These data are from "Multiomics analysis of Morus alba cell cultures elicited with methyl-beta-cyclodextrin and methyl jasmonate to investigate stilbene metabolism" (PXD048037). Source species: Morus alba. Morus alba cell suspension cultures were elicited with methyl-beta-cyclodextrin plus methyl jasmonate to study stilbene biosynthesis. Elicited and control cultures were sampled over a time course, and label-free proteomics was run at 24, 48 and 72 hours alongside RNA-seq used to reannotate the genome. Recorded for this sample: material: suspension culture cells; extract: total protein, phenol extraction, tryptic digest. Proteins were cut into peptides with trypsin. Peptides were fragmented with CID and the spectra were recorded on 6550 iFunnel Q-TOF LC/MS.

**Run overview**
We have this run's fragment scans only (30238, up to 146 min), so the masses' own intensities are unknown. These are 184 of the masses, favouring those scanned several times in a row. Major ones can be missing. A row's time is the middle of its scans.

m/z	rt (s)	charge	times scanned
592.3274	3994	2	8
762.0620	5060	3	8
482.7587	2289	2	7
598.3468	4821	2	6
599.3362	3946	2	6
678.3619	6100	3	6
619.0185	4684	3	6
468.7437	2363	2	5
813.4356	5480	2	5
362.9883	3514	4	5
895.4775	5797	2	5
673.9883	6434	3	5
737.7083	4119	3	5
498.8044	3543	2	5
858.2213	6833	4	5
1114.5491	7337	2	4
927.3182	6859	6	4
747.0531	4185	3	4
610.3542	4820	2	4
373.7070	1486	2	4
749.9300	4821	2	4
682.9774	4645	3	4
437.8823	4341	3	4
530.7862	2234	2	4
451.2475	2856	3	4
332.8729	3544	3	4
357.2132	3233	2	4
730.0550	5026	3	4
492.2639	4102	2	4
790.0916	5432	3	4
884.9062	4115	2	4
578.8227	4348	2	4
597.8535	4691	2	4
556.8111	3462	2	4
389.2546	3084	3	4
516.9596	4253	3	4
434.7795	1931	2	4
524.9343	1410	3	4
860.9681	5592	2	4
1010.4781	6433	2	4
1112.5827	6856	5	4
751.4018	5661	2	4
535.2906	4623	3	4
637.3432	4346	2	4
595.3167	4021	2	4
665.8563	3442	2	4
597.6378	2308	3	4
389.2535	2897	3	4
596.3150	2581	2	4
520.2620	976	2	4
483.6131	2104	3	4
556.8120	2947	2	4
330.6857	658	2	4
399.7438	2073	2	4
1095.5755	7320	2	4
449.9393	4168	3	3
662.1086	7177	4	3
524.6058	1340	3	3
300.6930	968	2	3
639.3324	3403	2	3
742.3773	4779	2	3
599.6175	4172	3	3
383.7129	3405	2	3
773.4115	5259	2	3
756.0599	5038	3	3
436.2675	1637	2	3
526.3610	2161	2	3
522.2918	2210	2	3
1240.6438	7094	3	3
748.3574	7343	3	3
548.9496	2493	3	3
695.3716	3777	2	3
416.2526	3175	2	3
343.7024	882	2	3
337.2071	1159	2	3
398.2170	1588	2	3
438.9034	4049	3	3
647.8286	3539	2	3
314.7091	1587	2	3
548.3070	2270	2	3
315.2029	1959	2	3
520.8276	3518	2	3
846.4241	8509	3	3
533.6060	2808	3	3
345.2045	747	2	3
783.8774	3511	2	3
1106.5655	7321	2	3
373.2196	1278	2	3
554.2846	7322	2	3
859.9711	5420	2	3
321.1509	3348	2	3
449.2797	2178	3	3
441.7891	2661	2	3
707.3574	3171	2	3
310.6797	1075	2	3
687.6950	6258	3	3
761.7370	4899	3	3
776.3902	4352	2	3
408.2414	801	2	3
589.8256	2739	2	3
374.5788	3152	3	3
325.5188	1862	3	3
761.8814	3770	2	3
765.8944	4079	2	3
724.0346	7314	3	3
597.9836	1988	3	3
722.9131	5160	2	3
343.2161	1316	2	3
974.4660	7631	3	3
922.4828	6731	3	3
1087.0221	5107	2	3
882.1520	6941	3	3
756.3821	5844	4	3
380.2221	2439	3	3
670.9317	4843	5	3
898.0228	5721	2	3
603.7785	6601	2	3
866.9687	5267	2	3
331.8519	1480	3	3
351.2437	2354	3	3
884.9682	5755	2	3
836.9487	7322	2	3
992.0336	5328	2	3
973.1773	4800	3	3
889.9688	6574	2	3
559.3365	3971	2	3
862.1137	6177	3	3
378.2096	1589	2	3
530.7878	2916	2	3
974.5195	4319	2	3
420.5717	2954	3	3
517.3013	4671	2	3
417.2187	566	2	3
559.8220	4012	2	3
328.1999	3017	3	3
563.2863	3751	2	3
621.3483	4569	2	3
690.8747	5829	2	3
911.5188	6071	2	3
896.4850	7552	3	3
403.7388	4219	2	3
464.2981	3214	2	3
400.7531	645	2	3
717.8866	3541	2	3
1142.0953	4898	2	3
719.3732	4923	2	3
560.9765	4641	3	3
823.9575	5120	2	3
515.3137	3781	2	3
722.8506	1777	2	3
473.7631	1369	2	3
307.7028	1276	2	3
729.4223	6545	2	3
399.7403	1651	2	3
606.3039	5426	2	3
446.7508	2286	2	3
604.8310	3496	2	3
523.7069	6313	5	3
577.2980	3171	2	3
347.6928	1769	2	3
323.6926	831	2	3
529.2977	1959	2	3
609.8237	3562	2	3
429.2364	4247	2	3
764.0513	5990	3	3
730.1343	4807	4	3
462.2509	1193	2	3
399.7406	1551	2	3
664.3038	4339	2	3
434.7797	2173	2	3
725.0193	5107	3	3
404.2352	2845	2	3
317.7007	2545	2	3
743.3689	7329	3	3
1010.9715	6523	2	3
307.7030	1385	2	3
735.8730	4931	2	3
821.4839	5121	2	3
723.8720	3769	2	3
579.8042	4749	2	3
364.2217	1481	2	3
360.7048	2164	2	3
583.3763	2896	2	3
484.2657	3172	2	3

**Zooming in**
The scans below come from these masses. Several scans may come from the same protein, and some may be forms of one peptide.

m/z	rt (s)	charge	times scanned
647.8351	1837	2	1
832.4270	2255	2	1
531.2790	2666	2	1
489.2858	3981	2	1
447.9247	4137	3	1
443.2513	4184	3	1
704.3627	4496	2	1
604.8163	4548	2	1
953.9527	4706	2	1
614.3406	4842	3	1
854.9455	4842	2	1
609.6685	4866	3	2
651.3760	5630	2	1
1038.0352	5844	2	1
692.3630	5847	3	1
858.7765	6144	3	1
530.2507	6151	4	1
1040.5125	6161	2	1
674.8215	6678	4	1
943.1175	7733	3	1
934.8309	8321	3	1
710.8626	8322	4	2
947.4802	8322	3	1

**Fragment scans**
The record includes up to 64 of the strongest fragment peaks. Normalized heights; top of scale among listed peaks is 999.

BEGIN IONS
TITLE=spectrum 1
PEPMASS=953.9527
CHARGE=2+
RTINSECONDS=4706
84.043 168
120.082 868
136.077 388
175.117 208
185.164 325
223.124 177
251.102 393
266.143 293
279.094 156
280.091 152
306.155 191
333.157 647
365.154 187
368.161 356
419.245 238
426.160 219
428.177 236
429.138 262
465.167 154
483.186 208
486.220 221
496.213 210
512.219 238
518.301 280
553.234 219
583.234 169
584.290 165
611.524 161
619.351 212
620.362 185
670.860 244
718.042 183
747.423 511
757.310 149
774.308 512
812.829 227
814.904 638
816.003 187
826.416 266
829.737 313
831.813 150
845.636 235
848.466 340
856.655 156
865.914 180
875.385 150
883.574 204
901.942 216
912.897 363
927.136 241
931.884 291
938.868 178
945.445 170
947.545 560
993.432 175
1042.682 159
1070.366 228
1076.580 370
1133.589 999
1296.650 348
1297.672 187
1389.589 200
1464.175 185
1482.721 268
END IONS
What each peak is:
1133.589,y10
120.082,imm. F
814.904,y14++
947.545,y8
774.308,b6
747.423,y6
251.102,a2
136.077,imm. Y
1076.580,y9
368.161,int YFG
1296.650,y11
848.466,y7
518.301,y4
419.245,y3
426.160,b3
619.351,y5
496.213,int YFGQ
175.117,y1
483.186,b4
1389.589,b12
306.155,y2
945.445,parent-NH3++
84.043,imm. E-H2O
279.094,b2
465.167,b4-H2O
Ranking:
#1 DYFGQYGEVTQTVIMR (99%)

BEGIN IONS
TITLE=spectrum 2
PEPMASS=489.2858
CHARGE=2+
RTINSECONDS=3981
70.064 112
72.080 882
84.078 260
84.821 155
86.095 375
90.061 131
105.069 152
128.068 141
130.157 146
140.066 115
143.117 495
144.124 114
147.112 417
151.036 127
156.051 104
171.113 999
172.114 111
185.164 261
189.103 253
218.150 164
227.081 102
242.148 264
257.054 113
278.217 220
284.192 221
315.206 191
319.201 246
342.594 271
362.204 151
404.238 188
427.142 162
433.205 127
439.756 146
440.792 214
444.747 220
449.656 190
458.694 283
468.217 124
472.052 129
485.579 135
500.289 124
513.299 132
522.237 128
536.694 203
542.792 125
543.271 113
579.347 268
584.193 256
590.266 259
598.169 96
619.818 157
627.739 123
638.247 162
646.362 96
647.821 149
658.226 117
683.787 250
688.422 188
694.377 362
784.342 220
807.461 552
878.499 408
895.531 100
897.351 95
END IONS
What each peak is:
171.113,b2
72.080,imm. V
807.461,y7
143.117,a2
147.112,y1
878.499,y8
86.095,imm. L/I
694.377,y6
579.347,y5
319.201,y3
284.192,b3
404.238,y7++
218.150,y2
439.756,y8++
Ranking:
#1 VAIDIFTAK (99%)

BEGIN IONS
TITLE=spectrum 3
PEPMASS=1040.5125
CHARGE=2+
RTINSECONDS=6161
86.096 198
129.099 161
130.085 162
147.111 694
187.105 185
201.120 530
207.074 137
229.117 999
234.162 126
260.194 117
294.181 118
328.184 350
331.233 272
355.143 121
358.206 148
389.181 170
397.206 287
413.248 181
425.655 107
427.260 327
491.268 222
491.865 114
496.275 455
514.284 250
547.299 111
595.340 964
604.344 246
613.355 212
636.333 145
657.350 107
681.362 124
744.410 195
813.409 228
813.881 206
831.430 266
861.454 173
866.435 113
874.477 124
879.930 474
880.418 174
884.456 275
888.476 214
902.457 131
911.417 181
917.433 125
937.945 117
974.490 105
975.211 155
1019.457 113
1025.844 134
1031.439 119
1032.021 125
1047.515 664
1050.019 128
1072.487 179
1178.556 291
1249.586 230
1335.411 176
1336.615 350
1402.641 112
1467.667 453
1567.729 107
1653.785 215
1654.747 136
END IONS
What each peak is:
229.117,b2
595.340,b6-H2O
147.111,y1
1047.515,y9
201.120,a2
496.275,b5-H2O
1467.667,y13
328.184,b3
1336.615,y12
427.260,b4
1178.556,y10
884.456,b9-H2O
331.233,y3
831.430,b8
514.284,b5
604.344,y5
1249.586,y11
813.409,b8-H2O
491.268,y4
1653.785,y15
613.355,b6
86.096,imm. L/I
744.410,b7
861.454,y7
130.085,y1-NH3
902.457,b9
917.433,y17-H2O++
260.194,y2
974.490,y18-NH3++
Ranking:
#1 DLVVSVMSAMGEEQIC(+57.02)ALK (99%)

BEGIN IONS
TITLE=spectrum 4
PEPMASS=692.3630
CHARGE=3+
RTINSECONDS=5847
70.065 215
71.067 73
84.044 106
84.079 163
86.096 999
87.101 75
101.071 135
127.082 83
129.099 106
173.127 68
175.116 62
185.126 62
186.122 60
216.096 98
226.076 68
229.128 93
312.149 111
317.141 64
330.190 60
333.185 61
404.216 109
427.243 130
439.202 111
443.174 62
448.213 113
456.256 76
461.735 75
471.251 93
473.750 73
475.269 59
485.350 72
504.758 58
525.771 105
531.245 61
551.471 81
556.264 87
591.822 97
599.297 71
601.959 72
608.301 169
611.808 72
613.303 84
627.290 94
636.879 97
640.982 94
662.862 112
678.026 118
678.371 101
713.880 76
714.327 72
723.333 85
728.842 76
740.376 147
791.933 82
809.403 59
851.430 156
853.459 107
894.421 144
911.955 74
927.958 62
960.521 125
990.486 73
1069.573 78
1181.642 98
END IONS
What each peak is:
86.096,imm. L/I
70.065,imm. P
608.301,y6
740.376,b7
894.421,y8
101.071,imm. Q
439.202,y8-NH3++
404.216,y4
853.459,b8
84.044,imm. E-H2O
1181.642,b11
627.290,b6
556.264,b5
723.333,y7
87.101,imm. L/I iso1
990.486,y9-NH3
611.808,y11++
927.958,b17-NH3++
443.174,int PTDE
186.122,y2-H2O
Ranking:
#1 LPTDEALLSQIK(+43.01)DGFAEGK (40%)

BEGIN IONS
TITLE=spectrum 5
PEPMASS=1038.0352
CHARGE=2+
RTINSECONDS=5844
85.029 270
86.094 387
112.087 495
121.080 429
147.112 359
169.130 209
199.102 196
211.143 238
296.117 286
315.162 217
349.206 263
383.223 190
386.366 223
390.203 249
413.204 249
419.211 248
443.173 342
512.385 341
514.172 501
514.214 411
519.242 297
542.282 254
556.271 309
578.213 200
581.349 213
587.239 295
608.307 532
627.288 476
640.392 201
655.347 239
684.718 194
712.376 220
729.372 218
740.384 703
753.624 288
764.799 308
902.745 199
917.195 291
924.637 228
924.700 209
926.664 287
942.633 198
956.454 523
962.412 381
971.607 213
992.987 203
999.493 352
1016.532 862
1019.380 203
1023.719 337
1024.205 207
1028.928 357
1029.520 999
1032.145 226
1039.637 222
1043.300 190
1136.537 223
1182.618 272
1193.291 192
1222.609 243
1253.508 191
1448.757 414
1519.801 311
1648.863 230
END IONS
What each peak is:
1029.520,parent-NH3++
740.384,b7
608.307,y6
956.454,b18-NH3++
627.288,b6
1448.757,y13
514.214,int PTDEA
86.094,imm. L/I
147.112,y1
443.173,int PTDE
1519.801,y14
556.271,b5
1222.609,y11
211.143,b2
1648.863,y15
315.162,y3-H2O
Ranking:
#1 LPTDEALLSQIK(+43.01)DGFAEGK (30%)

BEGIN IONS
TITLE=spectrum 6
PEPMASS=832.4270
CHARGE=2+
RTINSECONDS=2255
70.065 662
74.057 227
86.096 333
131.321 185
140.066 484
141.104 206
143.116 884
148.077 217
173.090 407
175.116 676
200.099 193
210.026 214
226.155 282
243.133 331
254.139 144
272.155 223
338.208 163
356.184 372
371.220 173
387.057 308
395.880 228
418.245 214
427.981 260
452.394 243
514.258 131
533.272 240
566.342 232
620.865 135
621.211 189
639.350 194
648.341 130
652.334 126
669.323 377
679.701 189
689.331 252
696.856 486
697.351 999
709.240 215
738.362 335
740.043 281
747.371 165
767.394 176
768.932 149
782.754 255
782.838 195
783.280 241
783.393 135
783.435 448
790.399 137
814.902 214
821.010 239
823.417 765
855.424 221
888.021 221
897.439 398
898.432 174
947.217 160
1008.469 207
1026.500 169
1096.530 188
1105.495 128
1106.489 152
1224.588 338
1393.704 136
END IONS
What each peak is:
143.116,a2
823.417,parent-H2O++
175.116,y1
70.065,imm. P
696.856,y12++
897.439,y7
669.323,y5
1224.588,y10
738.362,y13-H2O++
86.096,imm. L/I
272.155,b3
1008.469,y8-NH3
639.350,b7
1096.530,y9
767.394,b8
747.371,y13++
514.258,y4-H2O
Ranking:
#1 VATPAQAQEVHDELR (99%)

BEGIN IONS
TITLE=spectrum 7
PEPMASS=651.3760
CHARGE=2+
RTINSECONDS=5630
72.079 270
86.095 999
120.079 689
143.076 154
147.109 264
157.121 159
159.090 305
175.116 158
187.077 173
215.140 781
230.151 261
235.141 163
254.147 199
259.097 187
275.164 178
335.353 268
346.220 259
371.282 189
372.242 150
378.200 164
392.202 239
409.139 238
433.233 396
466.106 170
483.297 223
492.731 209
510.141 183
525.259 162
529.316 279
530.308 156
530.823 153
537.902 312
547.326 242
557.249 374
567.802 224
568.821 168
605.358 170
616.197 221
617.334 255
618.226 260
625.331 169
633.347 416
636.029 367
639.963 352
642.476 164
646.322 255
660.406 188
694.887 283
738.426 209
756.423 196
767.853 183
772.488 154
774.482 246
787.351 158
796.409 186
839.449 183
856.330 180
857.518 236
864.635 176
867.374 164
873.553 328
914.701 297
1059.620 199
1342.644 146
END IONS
What each peak is:
86.095,imm. L/I
215.140,a2
433.233,y4
873.553,y8
159.090,imm. W
738.426,b6-H2O
1059.620,y9
756.423,b6
625.331,b5-H2O
530.308,y9++
772.488,y7
Ranking:
#1 ELWTLLLSAQK (98%)

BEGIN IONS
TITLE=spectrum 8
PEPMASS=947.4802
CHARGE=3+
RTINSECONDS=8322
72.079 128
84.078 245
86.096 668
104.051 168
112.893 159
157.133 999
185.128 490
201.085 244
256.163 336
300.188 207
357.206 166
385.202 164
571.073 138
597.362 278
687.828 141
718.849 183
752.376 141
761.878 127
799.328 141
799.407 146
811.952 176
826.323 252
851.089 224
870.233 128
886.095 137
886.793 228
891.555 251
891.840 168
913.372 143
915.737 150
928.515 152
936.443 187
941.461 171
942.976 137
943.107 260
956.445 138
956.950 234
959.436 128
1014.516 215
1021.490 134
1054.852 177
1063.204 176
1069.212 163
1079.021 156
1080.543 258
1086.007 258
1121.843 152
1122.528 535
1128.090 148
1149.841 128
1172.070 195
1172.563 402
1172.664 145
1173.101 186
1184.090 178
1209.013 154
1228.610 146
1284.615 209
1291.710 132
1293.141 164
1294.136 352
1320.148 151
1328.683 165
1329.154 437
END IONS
What each peak is: -
Ranking: unidentified

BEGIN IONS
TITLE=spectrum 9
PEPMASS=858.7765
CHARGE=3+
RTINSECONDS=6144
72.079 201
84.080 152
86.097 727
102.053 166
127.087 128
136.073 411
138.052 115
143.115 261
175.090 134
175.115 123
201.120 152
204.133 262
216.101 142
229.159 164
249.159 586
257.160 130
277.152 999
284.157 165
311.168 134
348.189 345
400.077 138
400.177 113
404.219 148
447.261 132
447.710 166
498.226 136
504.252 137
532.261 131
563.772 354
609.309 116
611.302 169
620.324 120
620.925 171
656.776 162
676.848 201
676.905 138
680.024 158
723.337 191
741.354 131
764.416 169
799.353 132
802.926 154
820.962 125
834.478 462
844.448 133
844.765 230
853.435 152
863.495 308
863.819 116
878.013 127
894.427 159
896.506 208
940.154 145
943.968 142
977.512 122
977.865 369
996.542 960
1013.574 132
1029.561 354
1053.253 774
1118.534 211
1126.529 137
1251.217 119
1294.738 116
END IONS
What each peak is:
86.097,imm. L/I
563.772,b10++
204.133,y2
1118.534,y10-NH3
676.848,b12++
723.337,y7
611.302,b11-H2O++
102.053,imm. E
894.427,y8
84.080,imm. K-NH3
404.219,y4
504.252,y9++
1126.529,b10
620.324,b11++
Ranking:
#1 DDLRLPTDEALLSQIK(+43.01)DGFAEGK (25%)
#2 DDLRLPTDEALLSQIKDGFAEGK(+43.01) (15%)
The fragments leave the site open.

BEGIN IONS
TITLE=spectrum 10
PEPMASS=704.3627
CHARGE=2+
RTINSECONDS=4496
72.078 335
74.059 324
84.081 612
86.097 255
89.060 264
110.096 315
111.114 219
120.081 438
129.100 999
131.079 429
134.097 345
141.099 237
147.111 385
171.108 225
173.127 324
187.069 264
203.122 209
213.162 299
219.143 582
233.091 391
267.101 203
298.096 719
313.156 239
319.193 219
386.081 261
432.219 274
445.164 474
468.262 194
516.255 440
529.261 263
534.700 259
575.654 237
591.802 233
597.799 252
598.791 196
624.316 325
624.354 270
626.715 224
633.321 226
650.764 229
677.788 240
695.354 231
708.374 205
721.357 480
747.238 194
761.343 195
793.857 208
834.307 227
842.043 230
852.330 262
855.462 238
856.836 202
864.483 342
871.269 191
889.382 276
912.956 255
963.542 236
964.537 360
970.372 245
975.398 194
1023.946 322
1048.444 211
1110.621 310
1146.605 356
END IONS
What each peak is:
129.100,y1-H2O
298.096,b2
84.081,imm. K-NH3
445.164,b3
120.081,imm. F
147.111,y1
864.483,y8
72.078,imm. V
74.059,imm. T
1110.621,y10
624.354,y11++
86.097,imm. L/I
963.542,y9
695.354,parent-H2O++
319.193,y3
Ranking:
#1 C(+57.02)HFVGIDIFTAK (99%)

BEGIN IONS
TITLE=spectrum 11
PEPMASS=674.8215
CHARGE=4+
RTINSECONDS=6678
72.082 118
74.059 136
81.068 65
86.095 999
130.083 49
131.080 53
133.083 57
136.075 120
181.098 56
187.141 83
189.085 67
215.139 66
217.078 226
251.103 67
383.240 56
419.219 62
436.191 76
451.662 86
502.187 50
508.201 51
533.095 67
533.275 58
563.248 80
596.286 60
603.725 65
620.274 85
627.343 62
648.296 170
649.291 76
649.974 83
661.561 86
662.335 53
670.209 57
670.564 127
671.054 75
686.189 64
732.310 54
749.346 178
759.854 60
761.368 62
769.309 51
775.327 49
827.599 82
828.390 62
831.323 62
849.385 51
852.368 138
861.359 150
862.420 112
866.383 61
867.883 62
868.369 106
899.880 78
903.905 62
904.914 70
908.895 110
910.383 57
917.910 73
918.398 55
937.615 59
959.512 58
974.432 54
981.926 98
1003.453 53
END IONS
What each peak is:
86.095,imm. L/I
217.078,b2
749.346,y7
648.296,y6
74.059,y1++
670.564,parent-NH3++++
136.075,imm. Y
72.082,imm. V
862.420,y8
981.926,y18++
189.085,a2
215.139,int LT
867.883,y16++
419.219,y4
759.854,y14++
533.275,y5
732.310,y7-NH3
508.201,b4
849.385,b7
Ranking:
#1 TDYQLIDISEDGFVSLLTDNGNTK and a potassium ion in place of a proton (+37.956 Da), position not fixed by the fragments (90%)

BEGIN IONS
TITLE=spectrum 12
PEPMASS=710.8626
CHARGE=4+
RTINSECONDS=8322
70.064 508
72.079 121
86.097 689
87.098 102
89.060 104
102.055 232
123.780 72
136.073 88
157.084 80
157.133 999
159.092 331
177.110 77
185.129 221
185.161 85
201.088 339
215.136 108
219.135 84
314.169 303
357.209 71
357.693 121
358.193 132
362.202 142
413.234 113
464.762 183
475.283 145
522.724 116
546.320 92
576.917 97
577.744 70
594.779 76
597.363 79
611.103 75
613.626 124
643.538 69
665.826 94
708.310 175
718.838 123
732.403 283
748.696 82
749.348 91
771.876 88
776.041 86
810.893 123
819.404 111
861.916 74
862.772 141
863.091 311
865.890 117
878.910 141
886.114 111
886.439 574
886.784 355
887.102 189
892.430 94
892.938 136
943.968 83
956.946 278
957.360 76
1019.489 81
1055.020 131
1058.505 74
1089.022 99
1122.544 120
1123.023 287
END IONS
What each peak is:
157.133,a2
86.097,imm. L/I
70.064,imm. P
159.092,imm. W
314.169,int IAE
732.403,y7
102.055,imm. E
185.129,b2
464.762,y9++
475.283,y5
362.202,y4
358.193,y7-NH3++
72.079,imm. V
357.693,y7-H2O++
1122.544,y20++
87.098,imm. L/I iso1
546.320,y6
136.073,imm. Y
597.363,b6
Ranking:
#1 AIAELVSDWTNVVLAYEPVWAIGTGK, carrying a potassium ion in place of a proton (+37.956 Da) at an undetermined site (40%)

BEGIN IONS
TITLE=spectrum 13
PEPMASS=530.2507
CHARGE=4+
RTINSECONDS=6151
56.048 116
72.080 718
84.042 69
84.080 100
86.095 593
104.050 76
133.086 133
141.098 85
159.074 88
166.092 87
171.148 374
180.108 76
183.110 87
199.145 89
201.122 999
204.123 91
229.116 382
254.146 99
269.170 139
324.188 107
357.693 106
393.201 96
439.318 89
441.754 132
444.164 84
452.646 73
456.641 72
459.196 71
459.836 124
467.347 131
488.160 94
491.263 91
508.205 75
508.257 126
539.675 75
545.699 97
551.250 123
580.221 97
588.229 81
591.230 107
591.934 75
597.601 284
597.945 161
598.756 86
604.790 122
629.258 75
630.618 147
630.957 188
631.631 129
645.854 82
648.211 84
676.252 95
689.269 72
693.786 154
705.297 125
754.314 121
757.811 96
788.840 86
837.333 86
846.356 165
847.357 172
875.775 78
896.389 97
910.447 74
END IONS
What each peak is: -
Ranking: unknown

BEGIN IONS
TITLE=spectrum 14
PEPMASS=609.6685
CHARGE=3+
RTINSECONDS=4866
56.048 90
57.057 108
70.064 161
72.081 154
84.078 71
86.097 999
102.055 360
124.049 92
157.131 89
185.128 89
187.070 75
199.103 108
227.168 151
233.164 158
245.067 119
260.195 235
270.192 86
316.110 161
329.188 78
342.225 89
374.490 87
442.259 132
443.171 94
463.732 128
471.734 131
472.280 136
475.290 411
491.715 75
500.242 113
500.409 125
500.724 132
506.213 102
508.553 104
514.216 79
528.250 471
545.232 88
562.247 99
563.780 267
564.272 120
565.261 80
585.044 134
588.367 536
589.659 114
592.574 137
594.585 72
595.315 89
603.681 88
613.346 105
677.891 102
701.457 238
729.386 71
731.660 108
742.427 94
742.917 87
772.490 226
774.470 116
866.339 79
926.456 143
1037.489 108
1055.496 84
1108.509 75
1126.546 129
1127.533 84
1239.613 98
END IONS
What each peak is:
86.097,imm. L/I
588.367,y5
528.250,b9++
475.290,y4
102.055,imm. E
563.780,b10++
701.457,y6
260.195,y2
772.490,y7
70.064,imm. P
926.456,b8
442.259,y8-H2O++
1126.546,b10
463.732,b8++
500.242,b4
1037.489,b9-H2O
1239.613,b11
742.427,y13++
185.128,int AL
342.225,y6-H2O++
595.315,b5-H2O
270.192,int LR
1055.496,b9
514.216,int PTDEA
1108.509,b10-H2O
Ranking:
#1 DDLRLPTDEALLSQIK (99%)

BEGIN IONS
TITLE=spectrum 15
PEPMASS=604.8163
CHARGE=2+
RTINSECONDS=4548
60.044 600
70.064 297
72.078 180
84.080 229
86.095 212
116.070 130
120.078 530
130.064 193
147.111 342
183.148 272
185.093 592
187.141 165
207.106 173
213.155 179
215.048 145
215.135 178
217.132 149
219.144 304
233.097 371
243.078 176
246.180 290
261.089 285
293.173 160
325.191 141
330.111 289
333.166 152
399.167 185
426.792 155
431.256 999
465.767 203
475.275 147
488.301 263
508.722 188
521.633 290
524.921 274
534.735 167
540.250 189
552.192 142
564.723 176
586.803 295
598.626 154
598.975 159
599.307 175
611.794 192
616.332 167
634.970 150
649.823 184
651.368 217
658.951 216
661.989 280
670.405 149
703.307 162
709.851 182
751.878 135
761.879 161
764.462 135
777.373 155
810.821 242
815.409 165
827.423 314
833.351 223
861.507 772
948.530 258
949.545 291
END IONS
What each peak is:
431.256,y7++
861.507,y7
60.044,imm. S
233.097,a2
147.111,y1
70.064,imm. P
246.180,y2
330.111,b3-H2O
261.089,b2
488.301,y4
948.530,y8
84.080,imm. K-NH3
651.368,y5
86.095,imm. L/I
465.767,y8-H2O++
540.250,b5-H2O
72.078,imm. V
243.078,b2-H2O
616.332,int PLYEL
703.307,b6-H2O
764.462,y6
Ranking:
#1 EMSPLYELVK (99%)

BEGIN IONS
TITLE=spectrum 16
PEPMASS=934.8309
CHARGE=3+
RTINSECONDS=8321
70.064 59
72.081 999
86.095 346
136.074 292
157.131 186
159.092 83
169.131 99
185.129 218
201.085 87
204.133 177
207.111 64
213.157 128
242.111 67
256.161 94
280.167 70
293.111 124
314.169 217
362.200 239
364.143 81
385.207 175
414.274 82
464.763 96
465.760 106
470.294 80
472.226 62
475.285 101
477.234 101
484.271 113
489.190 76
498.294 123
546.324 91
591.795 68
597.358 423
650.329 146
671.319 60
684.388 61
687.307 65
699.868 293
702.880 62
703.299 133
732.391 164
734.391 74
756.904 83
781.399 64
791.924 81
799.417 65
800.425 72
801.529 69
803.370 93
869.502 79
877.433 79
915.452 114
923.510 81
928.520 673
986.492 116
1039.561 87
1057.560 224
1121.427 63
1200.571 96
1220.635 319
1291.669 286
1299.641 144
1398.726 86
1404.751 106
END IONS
What each peak is:
72.081,imm. V
928.520,y9
597.358,b6
86.095,imm. L/I
1220.635,y11
136.074,imm. Y
1291.669,y12
362.200,y4
1057.560,y10
185.129,b2
314.169,int IAE
157.131,a2
204.133,y2
385.207,b4
732.391,y7
1299.641,b12
213.157,int LV
293.111,int YE
498.294,b5
1404.751,y13
475.285,y5
477.234,int LAYE
464.763,y9++
1200.571,b11
256.161,b3
546.324,y6
1039.561,y10-H2O
201.085,int AE
1398.726,b13
159.092,imm. W
470.294,a5
799.417,b8
781.399,b8-H2O
702.880,y13++
684.388,b7
70.064,imm. P
Ranking:
#1 AIAELVSDWTNVVLAYEPVWAIGTGK (99%)

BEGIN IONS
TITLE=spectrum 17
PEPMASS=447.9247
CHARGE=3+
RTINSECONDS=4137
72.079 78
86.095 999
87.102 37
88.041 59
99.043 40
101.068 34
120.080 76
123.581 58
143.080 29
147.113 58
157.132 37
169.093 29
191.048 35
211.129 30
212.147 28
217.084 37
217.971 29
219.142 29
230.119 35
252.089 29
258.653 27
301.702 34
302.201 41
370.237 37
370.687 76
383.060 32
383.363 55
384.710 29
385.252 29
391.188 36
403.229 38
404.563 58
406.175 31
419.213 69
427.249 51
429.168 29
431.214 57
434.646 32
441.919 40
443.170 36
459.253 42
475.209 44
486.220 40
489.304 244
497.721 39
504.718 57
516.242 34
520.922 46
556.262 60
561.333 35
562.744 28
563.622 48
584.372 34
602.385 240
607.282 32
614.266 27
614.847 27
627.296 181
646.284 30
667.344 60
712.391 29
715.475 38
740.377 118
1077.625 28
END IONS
What each peak is:
86.095,imm. L/I
489.304,y4
602.385,y5
627.296,b6
740.377,b7
556.262,b5
147.113,y1
441.919,parent-H2O+++
715.475,y6
217.084,int TD
301.702,y5++
584.372,y5-H2O
712.391,a7
385.252,y7-NH3++
614.847,y11++
Ranking:
#1 LPTDEALLTQIK (99%)

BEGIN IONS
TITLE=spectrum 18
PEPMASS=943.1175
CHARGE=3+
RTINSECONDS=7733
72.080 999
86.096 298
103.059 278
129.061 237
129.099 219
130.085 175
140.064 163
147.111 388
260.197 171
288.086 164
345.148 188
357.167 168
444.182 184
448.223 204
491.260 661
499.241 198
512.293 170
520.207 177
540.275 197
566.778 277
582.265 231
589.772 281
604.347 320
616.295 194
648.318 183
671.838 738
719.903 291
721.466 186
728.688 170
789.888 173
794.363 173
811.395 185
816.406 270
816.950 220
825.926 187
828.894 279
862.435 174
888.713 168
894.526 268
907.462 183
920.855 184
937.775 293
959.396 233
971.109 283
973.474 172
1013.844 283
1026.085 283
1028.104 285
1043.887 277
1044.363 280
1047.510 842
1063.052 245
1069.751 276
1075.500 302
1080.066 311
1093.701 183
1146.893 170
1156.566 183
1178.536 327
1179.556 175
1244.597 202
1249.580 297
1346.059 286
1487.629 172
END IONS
What each peak is:
72.080,imm. V
1047.510,y9
671.838,b13-H2O++
491.260,y4
147.111,y1
1178.536,y10
604.347,y5
1075.500,b10
86.096,imm. L/I
1249.580,y11
589.772,y10++
816.406,b16-H2O++
959.396,b9-NH3
1244.597,b12-NH3
616.295,y11-H2O++
1156.566,b11-H2O
520.207,b5
130.085,y1-NH3
789.888,b15++
973.474,y8-NH3
260.197,y2
Ranking:
#1 DGFAEGK(+43.01)DLVVSVMSAMGEEQIC(+57.02)ALK (40%)

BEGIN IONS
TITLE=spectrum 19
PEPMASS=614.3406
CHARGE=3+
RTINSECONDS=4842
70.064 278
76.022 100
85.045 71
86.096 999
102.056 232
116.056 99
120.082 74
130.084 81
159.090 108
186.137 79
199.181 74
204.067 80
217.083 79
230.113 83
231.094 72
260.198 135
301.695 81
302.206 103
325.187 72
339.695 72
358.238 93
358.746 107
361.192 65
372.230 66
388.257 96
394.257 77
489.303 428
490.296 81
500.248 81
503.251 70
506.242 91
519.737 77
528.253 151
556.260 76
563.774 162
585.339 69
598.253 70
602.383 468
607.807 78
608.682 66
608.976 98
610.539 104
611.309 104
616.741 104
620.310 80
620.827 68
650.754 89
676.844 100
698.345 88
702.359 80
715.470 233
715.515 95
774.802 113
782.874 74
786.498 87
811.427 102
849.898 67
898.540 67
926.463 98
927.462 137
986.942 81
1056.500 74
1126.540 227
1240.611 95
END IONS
Relative to scan 17, the neutral mass is about 499.25 Da heavier. The peaks in common include scan 17's y4, y5, y5++ and y6. Shifted by that mass: scan 17's b6 to 1126.540 (b10 here).
What each peak is:
86.096,imm. L/I
602.383,y5
489.303,y4
70.064,imm. P
715.470,y6
102.056,imm. E
1126.540,b10
563.774,b10++
528.253,b9++
260.198,y2
611.309,b11-H2O++
811.427,b7
676.844,b12++
926.463,b8
388.257,y3
358.238,y6++
786.498,y7
230.113,int TQ
301.695,y5++
500.248,b4
620.310,b11++
217.083,int TD
519.737,b9-NH3++
898.540,y8-NH3
Ranking:
#1 DDLRLPTDEALLTQIK (99%)

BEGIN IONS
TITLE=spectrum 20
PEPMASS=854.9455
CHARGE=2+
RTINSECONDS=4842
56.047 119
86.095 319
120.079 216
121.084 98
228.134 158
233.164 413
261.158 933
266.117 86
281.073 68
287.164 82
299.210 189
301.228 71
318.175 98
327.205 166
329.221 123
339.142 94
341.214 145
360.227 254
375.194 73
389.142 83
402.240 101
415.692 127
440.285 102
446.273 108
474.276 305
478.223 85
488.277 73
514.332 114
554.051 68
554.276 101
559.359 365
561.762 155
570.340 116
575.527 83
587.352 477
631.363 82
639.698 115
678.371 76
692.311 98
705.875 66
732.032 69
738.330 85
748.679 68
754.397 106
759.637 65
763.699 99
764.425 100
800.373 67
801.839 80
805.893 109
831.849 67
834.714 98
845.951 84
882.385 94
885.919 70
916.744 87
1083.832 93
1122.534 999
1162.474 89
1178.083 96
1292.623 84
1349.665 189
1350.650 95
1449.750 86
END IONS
What each peak is:
1122.534,y10
261.158,b2
587.352,b6
233.164,a2
559.359,a6
86.095,imm. L/I
474.276,b5
360.227,b3
120.079,imm. F
1349.665,y13
228.134,int GGL
561.762,y10++
446.273,a5
738.330,y6
845.951,parent-H2O++
1292.623,y12
Ranking:
#1 IFVGGLPSSLTED(+14.02)GFR (25%)
#2 IFVGGLPSSLTE(+14.02)DGFR (15%)
The fragments leave the site open.

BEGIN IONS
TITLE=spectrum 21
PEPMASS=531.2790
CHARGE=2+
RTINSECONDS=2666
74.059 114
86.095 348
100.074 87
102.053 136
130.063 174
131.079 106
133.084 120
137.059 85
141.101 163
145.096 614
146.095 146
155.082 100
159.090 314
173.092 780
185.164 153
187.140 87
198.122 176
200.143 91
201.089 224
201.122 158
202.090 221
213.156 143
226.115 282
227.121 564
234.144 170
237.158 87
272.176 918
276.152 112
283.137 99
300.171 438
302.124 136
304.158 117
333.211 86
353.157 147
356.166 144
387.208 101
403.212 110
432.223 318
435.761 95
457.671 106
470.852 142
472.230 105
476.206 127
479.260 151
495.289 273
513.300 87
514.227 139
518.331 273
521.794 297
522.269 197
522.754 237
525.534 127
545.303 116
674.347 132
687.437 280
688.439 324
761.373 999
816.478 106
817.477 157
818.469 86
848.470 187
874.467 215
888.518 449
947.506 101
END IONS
What each peak is:
761.373,y6
272.176,a2
300.171,b2
86.095,imm. L/I
432.223,y3
159.090,imm. W
874.467,y7
522.269,parent-NH3++
102.053,imm. E
674.347,y5
304.158,y2
545.303,y4
387.208,b3
Ranking:
#1 WISELQER at M+1 (99%)

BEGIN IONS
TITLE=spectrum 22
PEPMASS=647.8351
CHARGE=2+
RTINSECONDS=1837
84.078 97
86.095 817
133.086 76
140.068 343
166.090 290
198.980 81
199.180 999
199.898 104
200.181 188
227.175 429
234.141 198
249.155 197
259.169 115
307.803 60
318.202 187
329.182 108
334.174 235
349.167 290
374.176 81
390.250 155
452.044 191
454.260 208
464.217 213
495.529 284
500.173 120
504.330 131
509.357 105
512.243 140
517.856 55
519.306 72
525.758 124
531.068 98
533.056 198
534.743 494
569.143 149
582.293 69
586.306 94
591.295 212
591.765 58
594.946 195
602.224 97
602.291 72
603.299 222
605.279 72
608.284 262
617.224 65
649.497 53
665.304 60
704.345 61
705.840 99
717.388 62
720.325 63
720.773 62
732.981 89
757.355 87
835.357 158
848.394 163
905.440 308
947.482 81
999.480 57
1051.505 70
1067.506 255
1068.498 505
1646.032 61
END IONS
What each peak is:
199.180,a2
86.095,imm. L/I
1068.498,y11
534.743,y11++
227.175,b2
905.440,y10
349.167,y3
334.174,int IYG
591.295,y12++
234.141,y2
848.394,y9
605.279,y6
582.293,y12-H2O++
704.345,y7
Ranking:
#1 IIYGGSVNAAN(+0.98)SK (95%)

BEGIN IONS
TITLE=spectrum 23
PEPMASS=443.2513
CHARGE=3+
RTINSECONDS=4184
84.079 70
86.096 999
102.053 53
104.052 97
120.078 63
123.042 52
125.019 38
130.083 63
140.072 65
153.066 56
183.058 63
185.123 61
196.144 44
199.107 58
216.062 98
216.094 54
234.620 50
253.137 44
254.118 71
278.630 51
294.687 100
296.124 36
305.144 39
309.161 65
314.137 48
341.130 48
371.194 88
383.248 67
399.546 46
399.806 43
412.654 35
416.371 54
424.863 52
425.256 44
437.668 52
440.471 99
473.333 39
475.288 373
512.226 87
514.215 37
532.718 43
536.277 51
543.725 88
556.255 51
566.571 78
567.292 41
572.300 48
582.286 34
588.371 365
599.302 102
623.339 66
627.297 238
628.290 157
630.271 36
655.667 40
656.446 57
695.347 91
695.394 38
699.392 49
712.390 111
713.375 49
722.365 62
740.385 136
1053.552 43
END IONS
Against scan 14, this peptide measures about 499.25 Da lighter. Shared peaks include scan 14's y4 and y5. Shifted by that mass: scan 14's b9 to 556.255 (b5 here), b10 to 627.297 (b6 here).
What each peak is:
86.096,imm. L/I
475.288,y4
588.371,y5
627.297,b6
740.385,b7
712.390,a7
599.302,a6
294.687,y5++
84.079,imm. K-NH3
722.365,b7-H2O
199.107,int PT
556.255,b5
314.137,int PTD
514.215,int PTDEA
296.124,int PTD-H2O
Ranking:
#1 LPTDEALLSQIK (90%)

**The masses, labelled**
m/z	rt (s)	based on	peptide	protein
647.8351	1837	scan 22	IIYGGSVNAAN(+0.98)SK	Triosephosphate isomerase, cytosolic (W9S728)
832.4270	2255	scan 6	VATPAQAQEVHDELR	Triosephosphate isomerase, cytosolic (W9S728)
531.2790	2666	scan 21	WISELQER at M+1	cysteine desulfurase (W9RYP8)
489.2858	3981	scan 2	VAIDIFTAK	Eukaryotic translation initiation factor 5A (W9S3D3)
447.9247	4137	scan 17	LPTDEALLTQIK	a variant or close relative of Eukaryotic translation initiation factor 5A (W9S3D3)
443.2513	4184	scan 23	LPTDEALLSQIK	Eukaryotic translation initiation factor 5A (W9S3D3)
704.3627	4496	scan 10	C(+57.02)HFVGIDIFTAK	a variant or close relative of Eukaryotic translation initiation factor 5A (W9S3D3)
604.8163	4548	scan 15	EMSPLYELVK	cysteine desulfurase (W9RYP8)
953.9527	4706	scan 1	DYFGQYGEVTQTVIMR	DAZ-associated protein 1 (W9QSX8)
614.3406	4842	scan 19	DDLRLPTDEALLTQIK	a variant or close relative of Eukaryotic translation initiation factor 5A (W9S3D3)
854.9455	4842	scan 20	IFVGGLPSSLTED(+14.02)GFR (only a guess)	DAZ-associated protein 1 (W9QSX8), if the peptide is right
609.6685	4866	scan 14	DDLRLPTDEALLSQIK	Eukaryotic translation initiation factor 5A (W9S3D3)
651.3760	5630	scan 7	ELWTLLLSAQK	Serine/arginine repetitive matrix protein 1 (W9S2F6)
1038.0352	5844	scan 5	LPTDEALLSQIK(+43.01)DGFAEGK (only a guess)	Eukaryotic translation initiation factor 5A (W9S3D3), if the peptide is right
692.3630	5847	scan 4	LPTDEALLSQIK(+43.01)DGFAEGK (only a guess)	Eukaryotic translation initiation factor 5A (W9S3D3), if the peptide is right
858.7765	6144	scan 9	DDLRLPTDEALLSQIK(+43.01)DGFAEGK (only a guess)	Eukaryotic translation initiation factor 5A (W9S3D3), if the peptide is right
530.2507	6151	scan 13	no label	-
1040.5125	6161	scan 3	DLVVSVMSAMGEEQIC(+57.02)ALK	Eukaryotic translation initiation factor 5A (W9S3D3)
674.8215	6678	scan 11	TDYQLIDISEDGFVSLLTDNGNTK and a potassium ion in place of a proton (+37.956 Da), position not fixed by the fragments	Eukaryotic translation initiation factor 5A (W9S3D3)
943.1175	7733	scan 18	DGFAEGK(+43.01)DLVVSVMSAMGEEQIC(+57.02)ALK (only a guess)	Eukaryotic translation initiation factor 5A (W9S3D3), if the peptide is right
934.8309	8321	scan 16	AIAELVSDWTNVVLAYEPVWAIGTGK	Triosephosphate isomerase, cytosolic (W9S728)
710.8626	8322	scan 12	AIAELVSDWTNVVLAYEPVWAIGTGK + a potassium ion in place of a proton (+37.956 Da) (site open) (only a guess)	Triosephosphate isomerase, cytosolic (W9S728), if the peptide is right
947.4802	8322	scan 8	no label	-

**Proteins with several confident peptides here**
- Scans 2, 3, 10, 11, 14, 17, 19 and 23: 8 peptides of Eukaryotic translation initiation factor 5A (L484_013212, W9S3D3, Morus notabilis) or of its close relatives. Scans 4, 5, 9 and 18 may belong here too.
- Scans 6, 16 and 22: 3 peptides of Triosephosphate isomerase, cytosolic (L484_010743, W9S728, Morus notabilis). These scans cover residues 150-190 and 207-219 of its 254 residues. Scan 12 may belong here too.
- Scans 15 and 21: 2 peptides of cysteine desulfurase (L484_007761, W9RYP8, Morus notabilis). These scans cover residues 322-329 and 436-445 of its 458 residues.